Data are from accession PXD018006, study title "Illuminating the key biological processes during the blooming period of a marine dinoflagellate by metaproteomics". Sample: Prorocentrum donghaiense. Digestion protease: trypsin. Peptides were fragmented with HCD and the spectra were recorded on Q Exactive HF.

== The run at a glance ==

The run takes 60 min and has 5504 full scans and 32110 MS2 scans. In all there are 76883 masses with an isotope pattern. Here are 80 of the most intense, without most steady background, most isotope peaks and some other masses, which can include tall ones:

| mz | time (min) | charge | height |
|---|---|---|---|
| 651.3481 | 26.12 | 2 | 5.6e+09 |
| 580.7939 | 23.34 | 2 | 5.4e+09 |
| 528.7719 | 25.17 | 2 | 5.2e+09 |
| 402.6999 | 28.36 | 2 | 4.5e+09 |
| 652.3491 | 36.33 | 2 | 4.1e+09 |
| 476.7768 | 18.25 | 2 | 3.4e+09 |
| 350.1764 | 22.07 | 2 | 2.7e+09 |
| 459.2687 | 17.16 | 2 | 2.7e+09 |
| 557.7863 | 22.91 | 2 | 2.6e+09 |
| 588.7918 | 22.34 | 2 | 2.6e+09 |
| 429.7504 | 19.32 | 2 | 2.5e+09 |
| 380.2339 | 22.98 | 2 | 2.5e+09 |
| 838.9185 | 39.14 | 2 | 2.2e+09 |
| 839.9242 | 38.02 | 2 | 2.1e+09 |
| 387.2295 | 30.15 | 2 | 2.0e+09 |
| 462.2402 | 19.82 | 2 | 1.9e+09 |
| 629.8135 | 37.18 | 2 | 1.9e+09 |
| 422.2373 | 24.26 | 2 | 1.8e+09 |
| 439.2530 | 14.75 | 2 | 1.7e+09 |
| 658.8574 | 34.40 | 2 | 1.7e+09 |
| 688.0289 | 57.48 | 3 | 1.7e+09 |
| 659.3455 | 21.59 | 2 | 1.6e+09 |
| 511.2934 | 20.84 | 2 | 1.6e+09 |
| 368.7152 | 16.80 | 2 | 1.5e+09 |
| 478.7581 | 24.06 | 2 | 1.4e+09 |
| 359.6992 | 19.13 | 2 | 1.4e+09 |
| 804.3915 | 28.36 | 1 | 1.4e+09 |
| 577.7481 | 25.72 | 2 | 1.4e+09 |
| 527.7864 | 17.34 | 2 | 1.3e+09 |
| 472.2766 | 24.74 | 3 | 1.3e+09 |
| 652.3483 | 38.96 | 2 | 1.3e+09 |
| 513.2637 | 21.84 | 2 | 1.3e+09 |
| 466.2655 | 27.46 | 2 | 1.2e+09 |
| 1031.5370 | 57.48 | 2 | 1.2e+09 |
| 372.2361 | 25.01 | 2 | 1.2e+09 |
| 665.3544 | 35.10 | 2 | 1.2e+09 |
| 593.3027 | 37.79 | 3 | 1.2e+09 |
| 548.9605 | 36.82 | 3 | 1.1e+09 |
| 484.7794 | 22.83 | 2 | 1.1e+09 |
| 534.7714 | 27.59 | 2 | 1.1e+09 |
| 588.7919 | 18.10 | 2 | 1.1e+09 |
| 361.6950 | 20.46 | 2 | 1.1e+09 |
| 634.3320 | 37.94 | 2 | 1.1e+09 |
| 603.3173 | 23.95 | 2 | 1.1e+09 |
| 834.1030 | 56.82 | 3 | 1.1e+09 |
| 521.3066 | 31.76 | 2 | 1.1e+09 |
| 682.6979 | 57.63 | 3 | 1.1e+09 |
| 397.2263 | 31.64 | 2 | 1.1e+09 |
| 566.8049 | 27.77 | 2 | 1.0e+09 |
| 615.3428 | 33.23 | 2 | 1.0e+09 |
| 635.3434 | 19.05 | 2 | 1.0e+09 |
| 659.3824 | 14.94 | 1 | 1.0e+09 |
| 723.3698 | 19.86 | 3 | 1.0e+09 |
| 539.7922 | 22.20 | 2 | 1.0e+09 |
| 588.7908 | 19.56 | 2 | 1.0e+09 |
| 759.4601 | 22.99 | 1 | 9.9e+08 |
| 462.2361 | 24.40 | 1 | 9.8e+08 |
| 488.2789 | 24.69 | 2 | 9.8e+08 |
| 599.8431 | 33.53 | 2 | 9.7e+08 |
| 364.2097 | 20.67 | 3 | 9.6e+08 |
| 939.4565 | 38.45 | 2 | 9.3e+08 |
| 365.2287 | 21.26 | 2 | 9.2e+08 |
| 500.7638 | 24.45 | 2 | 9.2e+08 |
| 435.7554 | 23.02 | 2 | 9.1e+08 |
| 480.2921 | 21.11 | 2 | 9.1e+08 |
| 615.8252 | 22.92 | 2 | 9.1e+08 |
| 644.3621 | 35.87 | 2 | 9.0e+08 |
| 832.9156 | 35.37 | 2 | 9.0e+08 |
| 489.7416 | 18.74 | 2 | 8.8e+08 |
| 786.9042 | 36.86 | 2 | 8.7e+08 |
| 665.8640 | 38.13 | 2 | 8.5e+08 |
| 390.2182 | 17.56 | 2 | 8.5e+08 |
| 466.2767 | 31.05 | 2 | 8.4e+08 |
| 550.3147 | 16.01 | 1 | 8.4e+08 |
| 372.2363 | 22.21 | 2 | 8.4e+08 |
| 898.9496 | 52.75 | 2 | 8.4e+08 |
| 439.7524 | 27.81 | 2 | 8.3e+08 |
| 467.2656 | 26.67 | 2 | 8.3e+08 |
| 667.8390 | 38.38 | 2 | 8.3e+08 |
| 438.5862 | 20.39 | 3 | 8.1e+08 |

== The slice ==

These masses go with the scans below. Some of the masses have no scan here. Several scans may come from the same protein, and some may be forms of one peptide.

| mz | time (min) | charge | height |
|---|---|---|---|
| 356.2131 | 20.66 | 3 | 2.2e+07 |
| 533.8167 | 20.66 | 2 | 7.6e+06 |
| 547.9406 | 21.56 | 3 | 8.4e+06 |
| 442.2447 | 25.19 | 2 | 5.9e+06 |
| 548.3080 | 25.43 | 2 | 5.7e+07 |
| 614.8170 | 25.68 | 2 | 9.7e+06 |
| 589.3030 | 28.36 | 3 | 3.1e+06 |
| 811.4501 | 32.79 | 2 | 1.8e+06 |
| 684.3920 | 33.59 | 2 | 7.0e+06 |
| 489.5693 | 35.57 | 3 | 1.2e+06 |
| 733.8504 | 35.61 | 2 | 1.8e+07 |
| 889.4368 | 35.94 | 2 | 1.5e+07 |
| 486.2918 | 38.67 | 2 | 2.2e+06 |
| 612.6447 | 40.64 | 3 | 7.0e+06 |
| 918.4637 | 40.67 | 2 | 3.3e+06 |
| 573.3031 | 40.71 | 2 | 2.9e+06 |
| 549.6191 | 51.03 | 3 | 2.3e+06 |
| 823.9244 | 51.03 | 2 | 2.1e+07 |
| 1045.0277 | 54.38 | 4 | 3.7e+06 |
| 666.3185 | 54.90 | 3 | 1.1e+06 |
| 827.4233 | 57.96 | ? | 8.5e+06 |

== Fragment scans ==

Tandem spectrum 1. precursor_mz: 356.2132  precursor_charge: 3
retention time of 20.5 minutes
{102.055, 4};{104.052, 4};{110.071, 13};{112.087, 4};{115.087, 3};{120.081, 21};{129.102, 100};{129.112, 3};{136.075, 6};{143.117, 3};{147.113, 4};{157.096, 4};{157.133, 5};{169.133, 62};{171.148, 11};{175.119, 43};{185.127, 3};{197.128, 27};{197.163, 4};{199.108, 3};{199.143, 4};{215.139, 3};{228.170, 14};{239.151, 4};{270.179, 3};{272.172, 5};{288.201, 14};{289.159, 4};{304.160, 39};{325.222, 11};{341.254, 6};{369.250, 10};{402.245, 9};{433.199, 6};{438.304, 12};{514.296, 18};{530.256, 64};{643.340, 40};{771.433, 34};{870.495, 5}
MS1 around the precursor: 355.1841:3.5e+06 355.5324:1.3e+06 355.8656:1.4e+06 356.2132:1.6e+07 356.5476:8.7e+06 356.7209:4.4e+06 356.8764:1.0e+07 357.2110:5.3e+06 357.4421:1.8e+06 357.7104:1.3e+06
Explained peaks: y1 = 175.119, y2 = 304.160, y4 = 514.296, y6 = 771.433, y7 = 870.495, b2 = 197.128, a2 = 169.133, E immonium = 102.055, R-NH3 immonium = 112.087, R immonium = 129.112
Potential peptides:
- VPVEKPLER | 0.95

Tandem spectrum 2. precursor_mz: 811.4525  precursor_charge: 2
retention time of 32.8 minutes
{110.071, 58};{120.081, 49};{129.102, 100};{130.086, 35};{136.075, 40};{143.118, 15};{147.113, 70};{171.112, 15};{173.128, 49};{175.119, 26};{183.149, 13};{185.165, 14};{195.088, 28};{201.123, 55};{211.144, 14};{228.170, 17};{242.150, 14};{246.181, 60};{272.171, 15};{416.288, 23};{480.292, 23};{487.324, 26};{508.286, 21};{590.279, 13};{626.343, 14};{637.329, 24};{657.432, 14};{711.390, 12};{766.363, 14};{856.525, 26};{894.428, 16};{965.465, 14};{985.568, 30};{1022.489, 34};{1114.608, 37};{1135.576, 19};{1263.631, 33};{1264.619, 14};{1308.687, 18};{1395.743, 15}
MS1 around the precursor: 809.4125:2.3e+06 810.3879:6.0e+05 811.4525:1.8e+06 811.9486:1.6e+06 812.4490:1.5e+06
Explained peaks: y1 = 147.113, y2 = 246.181, y4 = 416.288, y5 = 487.324, y7 = 657.432, y10 = 856.525, y11 = 985.568, y12 = 1114.608, y13(2+) = 626.343, y14 = 1308.687, y15(2+) = 711.390, b2 = 201.123, b5 = 508.286, b6 = 637.329, b9 = 894.428, b10 = 965.465, b11 = 1022.489, b12 = 1135.576, b14 = 1263.631, y1-H2O = 129.102, y1-NH3 = 130.086, y2-H2O = 228.170, a2 = 173.128, a5 = 480.292, int. IG-CO = 143.118, int. IG = 171.112, int. GH = 195.088, int. AGI = 242.150, H immonium = 110.071
Potential peptides:
- SIIGHEEGAAGIAGIVK | 0.99

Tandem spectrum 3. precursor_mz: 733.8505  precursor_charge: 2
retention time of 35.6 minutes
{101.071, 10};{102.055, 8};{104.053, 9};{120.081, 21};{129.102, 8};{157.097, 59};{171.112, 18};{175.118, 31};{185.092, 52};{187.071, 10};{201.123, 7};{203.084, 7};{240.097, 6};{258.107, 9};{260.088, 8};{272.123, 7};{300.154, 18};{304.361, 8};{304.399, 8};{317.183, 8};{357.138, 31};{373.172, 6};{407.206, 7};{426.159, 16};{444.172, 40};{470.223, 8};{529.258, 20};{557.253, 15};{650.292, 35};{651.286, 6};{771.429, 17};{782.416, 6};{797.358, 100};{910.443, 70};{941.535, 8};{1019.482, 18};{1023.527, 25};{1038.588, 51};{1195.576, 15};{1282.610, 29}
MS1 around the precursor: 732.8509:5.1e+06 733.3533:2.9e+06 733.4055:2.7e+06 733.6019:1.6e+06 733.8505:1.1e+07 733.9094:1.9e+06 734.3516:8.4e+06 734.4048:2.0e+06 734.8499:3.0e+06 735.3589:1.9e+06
Explained peaks: y1 = 175.118, y3 = 407.206, y6 = 650.292, y7 = 797.358, y8 = 910.443, y9 = 1023.527, y11 = 1195.576, y12 = 1282.610, b2 = 185.092, b3 = 272.123, b5 = 444.172, b6 = 557.253, b5-H2O = 426.159, a2 = 157.097, a6 = 529.258, int. GE = 187.071, int. SGD = 260.088, int. PSGD = 357.138, int. SGDI = 373.172, int. PSGDI = 470.223, E immonium = 102.055, M immonium = 104.053, F immonium = 120.081
Potential peptides:
- SPSGDIIFGGETMR | 0.99

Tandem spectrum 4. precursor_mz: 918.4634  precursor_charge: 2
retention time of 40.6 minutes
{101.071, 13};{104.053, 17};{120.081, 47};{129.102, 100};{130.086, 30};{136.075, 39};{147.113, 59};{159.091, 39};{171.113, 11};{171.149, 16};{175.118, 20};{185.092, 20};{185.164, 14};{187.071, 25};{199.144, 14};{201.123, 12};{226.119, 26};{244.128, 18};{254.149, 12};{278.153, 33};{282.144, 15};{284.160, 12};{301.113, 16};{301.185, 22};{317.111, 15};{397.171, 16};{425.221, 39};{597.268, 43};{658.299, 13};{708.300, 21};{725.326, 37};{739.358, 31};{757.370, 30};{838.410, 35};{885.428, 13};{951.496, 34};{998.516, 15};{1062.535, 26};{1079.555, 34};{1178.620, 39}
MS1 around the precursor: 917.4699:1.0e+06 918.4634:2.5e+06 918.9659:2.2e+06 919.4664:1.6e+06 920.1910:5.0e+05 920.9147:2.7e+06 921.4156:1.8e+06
Explained peaks: y1 = 147.113, y2 = 278.153, y3 = 425.221, y5 = 597.268, y6 = 725.326, y7 = 838.410, y8 = 951.496, y9 = 1079.555, y10 = 1178.620, b2 = 187.071, b6 = 658.299, b7 = 757.370, b8 = 885.428, b9 = 998.516, y1-H2O = 129.102, y1-NH3 = 130.086, y6-NH3 = 708.300, y9-NH3 = 1062.535, b3-H2O = 282.144, b4-H2O = 397.171, b7-H2O = 739.358, int. GL = 171.113, int. DK = 244.128, int. QGD = 301.113, Q immonium = 101.071, M immonium = 104.053, F immonium = 120.081
Potential peptides:
- EGLDDKVQLIQGDFMK | 0.99

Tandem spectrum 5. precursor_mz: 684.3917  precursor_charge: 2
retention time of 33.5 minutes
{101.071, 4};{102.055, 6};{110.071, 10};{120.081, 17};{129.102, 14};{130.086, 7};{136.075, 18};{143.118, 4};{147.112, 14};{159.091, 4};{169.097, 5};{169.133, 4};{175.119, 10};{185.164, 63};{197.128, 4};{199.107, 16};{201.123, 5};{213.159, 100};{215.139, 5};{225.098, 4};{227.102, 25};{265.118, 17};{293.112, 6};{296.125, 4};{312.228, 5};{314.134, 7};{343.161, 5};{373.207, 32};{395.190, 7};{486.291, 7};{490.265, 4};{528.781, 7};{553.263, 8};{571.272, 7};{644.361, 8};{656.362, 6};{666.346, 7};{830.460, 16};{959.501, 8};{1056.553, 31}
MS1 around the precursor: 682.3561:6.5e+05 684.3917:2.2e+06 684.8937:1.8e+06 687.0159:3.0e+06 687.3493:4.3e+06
Explained peaks: y1 = 147.112, y3 = 373.207, y4 = 486.291, y6 = 644.361, y8 = 830.460, y9 = 959.501, y10 = 1056.553, y10(2+) = 528.781, b2 = 213.159, b3 = 312.228, y1-H2O = 129.102, y1-NH3 = 130.086, a2 = 185.164, int. VP-CO = 169.133, int. VP = 197.128, int. PE-CO = 199.107, int. PE = 227.102, int. PES-H2O = 296.125, int. PES = 314.134, int. PESVSA = 571.272, E immonium = 102.055
Potential peptides:
- LVVPESVSALPEK | 0.99

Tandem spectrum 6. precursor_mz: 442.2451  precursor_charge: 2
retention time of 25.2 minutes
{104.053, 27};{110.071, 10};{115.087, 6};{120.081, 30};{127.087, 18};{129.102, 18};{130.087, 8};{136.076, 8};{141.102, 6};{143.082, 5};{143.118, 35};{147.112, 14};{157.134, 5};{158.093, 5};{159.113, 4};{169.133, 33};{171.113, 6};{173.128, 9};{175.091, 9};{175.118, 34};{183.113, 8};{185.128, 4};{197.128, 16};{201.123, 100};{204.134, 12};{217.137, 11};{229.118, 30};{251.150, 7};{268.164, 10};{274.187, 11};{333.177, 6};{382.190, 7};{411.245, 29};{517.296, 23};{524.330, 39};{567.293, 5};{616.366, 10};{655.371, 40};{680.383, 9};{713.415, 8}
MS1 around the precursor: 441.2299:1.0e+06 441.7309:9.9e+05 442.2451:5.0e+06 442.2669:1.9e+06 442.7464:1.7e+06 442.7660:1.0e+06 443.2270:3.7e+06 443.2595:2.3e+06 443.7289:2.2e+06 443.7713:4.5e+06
Explained peaks: y1 = 175.118, y2 = 274.187, y3 = 411.245, y4 = 524.330, y5 = 655.371, b2 = 229.118, y1-NH3 = 158.093, a2 = 201.123, int. LH = 251.150, int. MLH = 382.190, M immonium = 104.053, H immonium = 110.071
Potential peptides:
- DLMLHVR | 0.90

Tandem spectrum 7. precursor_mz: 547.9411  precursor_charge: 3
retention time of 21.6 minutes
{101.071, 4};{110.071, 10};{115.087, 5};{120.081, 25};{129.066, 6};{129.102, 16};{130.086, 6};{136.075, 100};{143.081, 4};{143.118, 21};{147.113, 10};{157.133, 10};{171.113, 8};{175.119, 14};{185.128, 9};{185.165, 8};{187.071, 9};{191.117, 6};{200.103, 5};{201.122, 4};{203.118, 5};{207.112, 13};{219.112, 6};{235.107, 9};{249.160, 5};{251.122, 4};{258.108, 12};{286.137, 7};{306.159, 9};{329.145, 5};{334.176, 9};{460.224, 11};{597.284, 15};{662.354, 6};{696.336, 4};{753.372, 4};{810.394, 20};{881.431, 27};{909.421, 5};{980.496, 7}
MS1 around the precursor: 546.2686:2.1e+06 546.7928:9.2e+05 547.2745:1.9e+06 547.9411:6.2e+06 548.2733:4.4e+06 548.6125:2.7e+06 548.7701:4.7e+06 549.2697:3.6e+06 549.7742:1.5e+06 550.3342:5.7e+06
Explained peaks: y1 = 175.119, y4 = 460.224, y5 = 597.284, y7 = 753.372, y8 = 810.394, y9 = 881.431, y10 = 980.496, b2 = 171.113, b3 = 334.176, a2 = 143.118, int. AG-CO = 101.071, int. AA-CO = 115.087, int. AG = 129.066, int. AA = 143.081, int. GE = 187.071, int. AAG = 200.103, int. YA-CO = 207.112, int. YA = 235.107, int. AGE = 258.108, int. GEV = 286.137, int. AAGE = 329.145, H immonium = 110.071, Y immonium = 136.075
Potential peptides:
- GLYAAGEVAGGVHGNNR | 0.99

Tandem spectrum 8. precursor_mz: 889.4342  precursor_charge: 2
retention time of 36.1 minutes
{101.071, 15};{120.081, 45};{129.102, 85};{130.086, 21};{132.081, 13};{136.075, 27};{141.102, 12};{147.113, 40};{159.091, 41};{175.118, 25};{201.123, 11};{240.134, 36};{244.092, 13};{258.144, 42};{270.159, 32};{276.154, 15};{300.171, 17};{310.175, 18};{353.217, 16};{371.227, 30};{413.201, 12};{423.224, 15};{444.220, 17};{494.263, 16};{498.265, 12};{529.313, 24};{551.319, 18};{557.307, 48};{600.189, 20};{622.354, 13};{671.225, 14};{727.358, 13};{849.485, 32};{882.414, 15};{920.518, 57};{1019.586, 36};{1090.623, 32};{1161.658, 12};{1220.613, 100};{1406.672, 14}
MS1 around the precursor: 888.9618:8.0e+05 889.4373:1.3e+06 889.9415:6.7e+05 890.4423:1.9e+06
Explained peaks: y1 = 147.113, y2 = 310.175, y5 = 551.319, y6 = 622.354, y9 = 849.485, y10 = 920.518, y11 = 1019.586, y12 = 1090.623, y13 = 1161.658, b3 = 244.092, y1-H2O = 129.102, y1-NH3 = 130.086, b7-NH3 = 600.189, b8-NH3 = 671.225, a2 = 101.071, Y immonium = 136.075
Potential peptides:
- GADDSGNAAVAGGLAGALYK | 0.90

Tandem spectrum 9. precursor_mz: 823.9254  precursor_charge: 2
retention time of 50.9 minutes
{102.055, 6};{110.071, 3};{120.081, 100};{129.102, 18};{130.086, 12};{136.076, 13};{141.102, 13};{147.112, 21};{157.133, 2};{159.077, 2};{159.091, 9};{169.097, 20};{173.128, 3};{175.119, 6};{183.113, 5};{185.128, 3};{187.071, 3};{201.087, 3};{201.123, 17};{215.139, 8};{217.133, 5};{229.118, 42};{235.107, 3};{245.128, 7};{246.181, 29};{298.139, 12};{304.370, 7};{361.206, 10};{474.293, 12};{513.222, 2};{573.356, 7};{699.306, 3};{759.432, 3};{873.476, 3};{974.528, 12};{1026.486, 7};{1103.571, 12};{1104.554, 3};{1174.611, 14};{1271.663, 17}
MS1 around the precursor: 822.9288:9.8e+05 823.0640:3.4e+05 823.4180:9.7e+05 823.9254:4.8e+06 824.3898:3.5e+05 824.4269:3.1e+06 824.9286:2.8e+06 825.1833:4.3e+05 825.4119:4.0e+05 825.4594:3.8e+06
Explained peaks: y1 = 147.112, y2 = 246.181, y3 = 361.206, y4 = 474.293, y5 = 573.356, y6 = 759.432, y7 = 873.476, y8 = 974.528, y9 = 1103.571, y10 = 1174.611, y11 = 1271.663, b2 = 229.118, y1-H2O = 129.102, y1-NH3 = 130.086, a2 = 201.123, int. PA-CO = 141.102, int. PA = 169.097, int. AE = 201.087, int. FP-CO = 217.133, int. FP = 245.128, int. PAE = 298.139, int. PAETNW = 699.306, E immonium = 102.055, F immonium = 120.081, W immonium = 159.091
Potential peptides:
- IDFPAETNWVLDVK | 0.99

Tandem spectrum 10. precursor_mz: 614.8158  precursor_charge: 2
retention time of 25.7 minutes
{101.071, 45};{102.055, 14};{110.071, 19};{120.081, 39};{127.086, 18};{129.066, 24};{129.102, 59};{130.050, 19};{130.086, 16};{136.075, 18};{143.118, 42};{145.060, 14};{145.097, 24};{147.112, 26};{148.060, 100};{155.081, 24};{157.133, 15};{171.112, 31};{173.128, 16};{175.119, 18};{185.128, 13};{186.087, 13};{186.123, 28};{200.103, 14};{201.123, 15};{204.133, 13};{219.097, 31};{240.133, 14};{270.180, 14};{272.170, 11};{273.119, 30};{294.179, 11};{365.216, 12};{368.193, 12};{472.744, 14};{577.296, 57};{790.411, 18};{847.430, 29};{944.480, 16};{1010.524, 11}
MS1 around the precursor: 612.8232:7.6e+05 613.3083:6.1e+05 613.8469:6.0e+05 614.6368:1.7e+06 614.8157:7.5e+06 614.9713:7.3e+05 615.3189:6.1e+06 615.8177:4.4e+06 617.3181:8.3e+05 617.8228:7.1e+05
Explained peaks: y1 = 147.112, y2 = 294.179, y3 = 365.216, y5 = 577.296, y8 = 790.411, y9 = 847.430, y10 = 944.480, y10(2+) = 472.744, b2 = 171.112, y1-H2O = 129.102, y1-NH3 = 130.086, a2 = 143.118, int. AGG = 186.087, int. PGGGV = 368.193, F immonium = 120.081
Potential peptides:
- VAGGPGGGVPDAFK | 0.90

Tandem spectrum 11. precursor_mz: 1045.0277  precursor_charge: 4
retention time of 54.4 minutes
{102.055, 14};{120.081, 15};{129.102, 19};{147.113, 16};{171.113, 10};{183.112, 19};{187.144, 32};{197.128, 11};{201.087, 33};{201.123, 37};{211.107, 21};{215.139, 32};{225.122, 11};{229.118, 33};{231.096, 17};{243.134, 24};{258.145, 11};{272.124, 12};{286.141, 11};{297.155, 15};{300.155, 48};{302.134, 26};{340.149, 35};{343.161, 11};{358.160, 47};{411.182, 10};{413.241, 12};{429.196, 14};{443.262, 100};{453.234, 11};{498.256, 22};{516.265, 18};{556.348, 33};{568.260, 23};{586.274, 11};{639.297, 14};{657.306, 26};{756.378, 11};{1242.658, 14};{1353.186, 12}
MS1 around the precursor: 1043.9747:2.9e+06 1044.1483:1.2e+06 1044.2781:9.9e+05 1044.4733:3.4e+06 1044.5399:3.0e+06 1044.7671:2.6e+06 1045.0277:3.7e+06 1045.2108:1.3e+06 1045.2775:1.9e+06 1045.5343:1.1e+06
Explained peaks: y1 = 147.113, y4 = 443.262, y5 = 556.348, b2 = 229.118, b3 = 358.160, b5 = 586.274, b6 = 657.306, b7 = 756.378, y1-H2O = 129.102, y2-NH3 = 258.145, b2-H2O = 211.107, b3-H2O = 340.149, b4-H2O = 453.234, b5-H2O = 568.260, b6-H2O = 639.297, a1 = 102.055, a2 = 201.123, int. AV = 171.113, int. AE = 201.087, int. EL-CO = 215.139, int. EL-H2O = 225.122, int. EL = 243.134, int. DAV = 286.141, int. PAQ = 297.155, int. LDA = 300.155, int. VEN = 343.161, int. ELDA = 429.196
Potential peptides:
- EVELDAVAQDGTMLNYAIAEHVENAGVHSGDASLLLPAQK isolated at M+1 | 0.40
- EVELDAVAQDGTMLN[Deamidated]YAIAEHVENAGVHSGDASLLLPAQK | 0.10
- EVELDAVAQDGTMLNYAIAEHVEN[Deamidated]AGVHSGDASLLLPAQK | 0.10
A deamidated peptide is hard to tell from a heavier isotope of the unmodified one.

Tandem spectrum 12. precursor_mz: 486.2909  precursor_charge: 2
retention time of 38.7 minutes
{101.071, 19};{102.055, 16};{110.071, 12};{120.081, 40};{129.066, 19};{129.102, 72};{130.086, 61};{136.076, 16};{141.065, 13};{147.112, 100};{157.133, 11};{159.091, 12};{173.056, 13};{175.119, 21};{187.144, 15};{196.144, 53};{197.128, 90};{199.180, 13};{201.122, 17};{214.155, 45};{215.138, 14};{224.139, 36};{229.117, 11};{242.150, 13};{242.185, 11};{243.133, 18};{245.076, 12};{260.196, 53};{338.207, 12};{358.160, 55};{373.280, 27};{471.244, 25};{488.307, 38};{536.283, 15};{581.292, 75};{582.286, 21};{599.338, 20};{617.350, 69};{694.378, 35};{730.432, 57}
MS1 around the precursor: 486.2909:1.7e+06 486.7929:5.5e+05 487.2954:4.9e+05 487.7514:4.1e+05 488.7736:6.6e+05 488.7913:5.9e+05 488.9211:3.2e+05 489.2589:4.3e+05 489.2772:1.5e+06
Explained peaks: y1 = 147.112, y2 = 260.196, y3 = 373.280, y4 = 488.307, y5 = 617.350, y6 = 730.432, b2 = 242.150, y1-H2O = 129.102, y1-NH3 = 130.086, y2-H2O = 242.185, y5-H2O = 599.338, b2-H2O = 224.139, b3-NH3 = 338.207, b5-H2O = 581.292, b6-H2O = 694.378, a1 = 101.071, a2 = 214.155, int. DI-CO = 201.122, int. IE-CO = 215.138, int. DI = 229.117, int. IE = 243.133, int. ED = 245.076, int. IED = 358.160, int. LIED = 471.244, E immonium = 102.055
Potential peptides:
- QLIEDILK | 0.99

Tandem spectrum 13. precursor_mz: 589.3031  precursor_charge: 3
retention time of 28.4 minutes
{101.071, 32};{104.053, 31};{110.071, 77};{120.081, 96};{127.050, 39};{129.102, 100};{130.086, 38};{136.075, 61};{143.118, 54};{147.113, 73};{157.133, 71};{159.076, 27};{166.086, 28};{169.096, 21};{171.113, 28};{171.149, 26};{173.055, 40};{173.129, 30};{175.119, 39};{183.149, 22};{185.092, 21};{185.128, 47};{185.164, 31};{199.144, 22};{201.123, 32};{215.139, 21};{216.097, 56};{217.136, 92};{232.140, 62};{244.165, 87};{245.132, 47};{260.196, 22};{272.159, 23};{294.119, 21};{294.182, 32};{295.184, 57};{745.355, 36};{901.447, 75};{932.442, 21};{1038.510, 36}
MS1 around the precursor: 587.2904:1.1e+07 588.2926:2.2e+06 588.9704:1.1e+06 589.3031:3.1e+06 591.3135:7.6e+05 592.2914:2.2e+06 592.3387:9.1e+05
Explained peaks: y1 = 175.119, y2 = 232.140, y7 = 745.355, y9 = 901.447, y10 = 1038.510, b2 = 173.055, a3 = 216.097, int. ASL = 272.159, Q immonium = 101.071, H immonium = 110.071
Potential peptides:
- GDASLAVIHGVGVNQDGR isolated at M+1 | 0.90

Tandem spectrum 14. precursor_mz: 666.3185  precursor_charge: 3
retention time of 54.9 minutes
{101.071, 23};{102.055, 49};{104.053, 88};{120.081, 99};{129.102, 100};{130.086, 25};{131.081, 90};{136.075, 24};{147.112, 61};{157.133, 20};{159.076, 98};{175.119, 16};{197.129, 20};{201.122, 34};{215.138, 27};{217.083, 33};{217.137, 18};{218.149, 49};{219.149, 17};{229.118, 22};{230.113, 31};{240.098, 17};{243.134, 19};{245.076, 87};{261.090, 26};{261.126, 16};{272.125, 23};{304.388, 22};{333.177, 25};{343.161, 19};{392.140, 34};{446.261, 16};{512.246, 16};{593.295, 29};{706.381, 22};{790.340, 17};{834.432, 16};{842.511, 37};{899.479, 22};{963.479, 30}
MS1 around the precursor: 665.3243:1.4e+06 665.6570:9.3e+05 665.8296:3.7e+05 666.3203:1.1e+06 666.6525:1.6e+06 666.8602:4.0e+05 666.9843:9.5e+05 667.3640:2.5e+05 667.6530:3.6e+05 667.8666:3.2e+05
Explained peaks: y1 = 147.112, y2 = 218.149, y3 = 333.177, y4 = 446.261, y5 = 593.295, y6 = 706.381, y7 = 834.432, y8 = 963.479, b2 = 159.076, b3 = 230.113, b9 = 790.340, y1-H2O = 129.102, y1-NH3 = 130.086, y2-NH3 = 201.122, y8-CH4SO = 899.479, b7-H2O = 512.246, a2 = 131.081, int. IE-CO = 215.138, int. LD = 229.118, int. IE = 243.134, int. ME = 261.090, int. IM[Oxidation] = 261.126, Q immonium = 101.071, E immonium = 102.055, M immonium = 104.053
Potential peptides:
- SAASGGVMEMIEQIM[Oxidation]LDAK | 0.99

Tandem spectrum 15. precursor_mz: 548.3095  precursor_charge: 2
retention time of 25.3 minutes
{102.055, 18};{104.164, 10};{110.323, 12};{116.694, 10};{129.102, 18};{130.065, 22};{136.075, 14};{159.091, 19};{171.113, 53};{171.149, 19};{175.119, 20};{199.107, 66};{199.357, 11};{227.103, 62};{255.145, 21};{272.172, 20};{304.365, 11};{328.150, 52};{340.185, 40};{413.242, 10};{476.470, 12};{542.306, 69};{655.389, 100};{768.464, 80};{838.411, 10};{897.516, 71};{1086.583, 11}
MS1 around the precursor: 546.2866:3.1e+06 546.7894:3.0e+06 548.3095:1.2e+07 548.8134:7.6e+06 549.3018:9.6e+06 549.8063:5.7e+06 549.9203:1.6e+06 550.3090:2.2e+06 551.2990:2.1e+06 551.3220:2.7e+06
Explained peaks: y1 = 175.119, y2 = 272.172, y5 = 542.306, y6 = 655.389, y7 = 768.464, y8 = 897.516, b2 = 199.107, b3 = 328.150, y2-NH3 = 255.145, a2 = 171.113, int. PE = 227.103, int. PEI = 340.185, E immonium = 102.055
Potential peptides:
- TPEILAQAPR | 0.99

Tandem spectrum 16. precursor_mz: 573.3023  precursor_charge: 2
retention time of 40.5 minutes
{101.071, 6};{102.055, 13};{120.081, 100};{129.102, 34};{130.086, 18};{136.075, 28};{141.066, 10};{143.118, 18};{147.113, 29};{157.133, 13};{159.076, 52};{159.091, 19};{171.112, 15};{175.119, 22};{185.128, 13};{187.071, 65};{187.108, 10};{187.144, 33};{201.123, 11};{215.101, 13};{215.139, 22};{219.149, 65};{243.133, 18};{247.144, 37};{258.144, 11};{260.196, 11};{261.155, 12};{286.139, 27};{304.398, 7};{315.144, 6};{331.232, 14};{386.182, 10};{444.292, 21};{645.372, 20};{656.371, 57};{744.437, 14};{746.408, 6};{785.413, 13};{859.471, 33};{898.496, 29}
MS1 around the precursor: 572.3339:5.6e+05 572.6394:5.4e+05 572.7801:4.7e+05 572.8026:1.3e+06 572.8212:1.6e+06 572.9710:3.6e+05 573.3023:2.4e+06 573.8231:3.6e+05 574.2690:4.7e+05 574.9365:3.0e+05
Explained peaks: y1 = 147.113, y2 = 260.196, y3 = 331.232, y6 = 645.372, y7 = 744.437, y8 = 859.471, b2 = 187.071, b3 = 286.139, y1-H2O = 129.102, y1-NH3 = 130.086, a2 = 159.076, a3 = 258.144, int. AGW = 315.144, int. AGWA = 386.182, W immonium = 159.091
Potential peptides:
- DAVDVAGWALK isolated at M+1 | 0.99

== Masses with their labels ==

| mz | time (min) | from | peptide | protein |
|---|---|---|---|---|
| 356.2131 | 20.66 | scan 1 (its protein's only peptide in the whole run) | VPVEKPLER | RanBP2-type domain-containing protein (A0ABN9PXE5) (rests on one peptide) |
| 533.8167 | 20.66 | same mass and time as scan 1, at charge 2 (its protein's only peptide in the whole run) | VPVEKPLER | RanBP2-type domain-containing protein (A0ABN9PXE5) (rests on one peptide) |
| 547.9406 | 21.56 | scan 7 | GLYAAGEVAGGVHGNNR | Cytochrome b5 heme-binding domain-containing protein (A0ABN9PSL7) |
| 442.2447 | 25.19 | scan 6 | DLMLHVR | Uncharacterized protein (A0ABN9W3Y1) |
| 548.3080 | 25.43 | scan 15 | TPEILAQAPR | Mitochondrial import inner membrane translocase subunit TIM23 (A0ABN9VRV8) |
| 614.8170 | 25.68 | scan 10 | VAGGPGGGVPDAFK | Uncharacterized protein (A0ABN9W3Y1) |
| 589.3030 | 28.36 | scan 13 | GDASLAVIHGVGVNQDGR isolated at M+1 | Uncharacterized protein (A0ABN9W3Y1) |
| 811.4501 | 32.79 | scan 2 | SIIGHEEGAAGIAGIVK | Uncharacterized protein (A0ABN9W3Y1) |
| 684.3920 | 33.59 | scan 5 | LVVPESVSALPEK | Uncharacterized protein (A0ABN9W3Y1) |
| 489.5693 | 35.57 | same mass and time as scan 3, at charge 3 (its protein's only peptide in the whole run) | SPSGDIIFGGETMR | psbC (rests on one peptide) |
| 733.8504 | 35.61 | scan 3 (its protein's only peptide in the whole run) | SPSGDIIFGGETMR | psbC (rests on one peptide) |
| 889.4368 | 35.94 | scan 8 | GADDSGNAAVAGGLAGALYK | Mitochondrial import inner membrane translocase subunit TIM23 (A0ABN9VRV8) |
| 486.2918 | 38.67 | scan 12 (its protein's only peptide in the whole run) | QLIEDILK | RRM domain-containing protein (A0ABN9PBC6) (rests on one peptide) |
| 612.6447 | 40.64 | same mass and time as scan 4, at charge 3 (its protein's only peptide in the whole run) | EGLDDKVQLIQGDFMK | Methyltransferase (A0ABN9TYW1) (rests on one peptide) |
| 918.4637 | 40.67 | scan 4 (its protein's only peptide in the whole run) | EGLDDKVQLIQGDFMK | Methyltransferase (A0ABN9TYW1) (rests on one peptide) |
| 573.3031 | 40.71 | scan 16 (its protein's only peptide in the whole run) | DAVDVAGWALK isolated at M+1 | Aspergillus nuclease S(1) (A0ABN9X2W1) (rests on one peptide) |
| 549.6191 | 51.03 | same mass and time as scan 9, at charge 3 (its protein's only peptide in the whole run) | IDFPAETNWVLDVK | Uncharacterized protein (A0ABN9X1M5) (rests on one peptide) |
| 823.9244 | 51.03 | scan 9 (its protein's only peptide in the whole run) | IDFPAETNWVLDVK | Uncharacterized protein (A0ABN9X1M5) (rests on one peptide) |
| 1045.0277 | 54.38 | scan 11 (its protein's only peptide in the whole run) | EVELDAVAQDGTMLNYAIAEHVENAGVHSGDASLLLPAQK isolated at M+1 (only a guess) | a variant or close relative of carbamoyl-phosphate synthase (ammonia) (A0ABN9PF76), if the peptide is right (rests on one peptide) |
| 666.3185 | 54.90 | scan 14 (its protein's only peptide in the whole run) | SAASGGVMEMIEQIM[Oxidation]LDAK | Uncharacterized protein (A0ABN9X8A5) (rests on one peptide) |
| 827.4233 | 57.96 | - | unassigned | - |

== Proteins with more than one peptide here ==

- Scans 2, 5, 6, 10 and 13: 5 peptides of Uncharacterized protein (PCOR1329_LOCUS63255, A0ABN9W3Y1, Prorocentrum cordatum). These scans cover residues 1214-1226, 4737-4753, 5308-5321, 5692-5709 and 10064-10070 of its 15912 residues.
- Scans 8 and 15: 2 peptides of Mitochondrial import inner membrane translocase subunit TIM23 (PCOR1329_LOCUS59881, A0ABN9VRV8, Prorocentrum cordatum). These scans cover residues 14-23 and 126-145 of its 177 residues.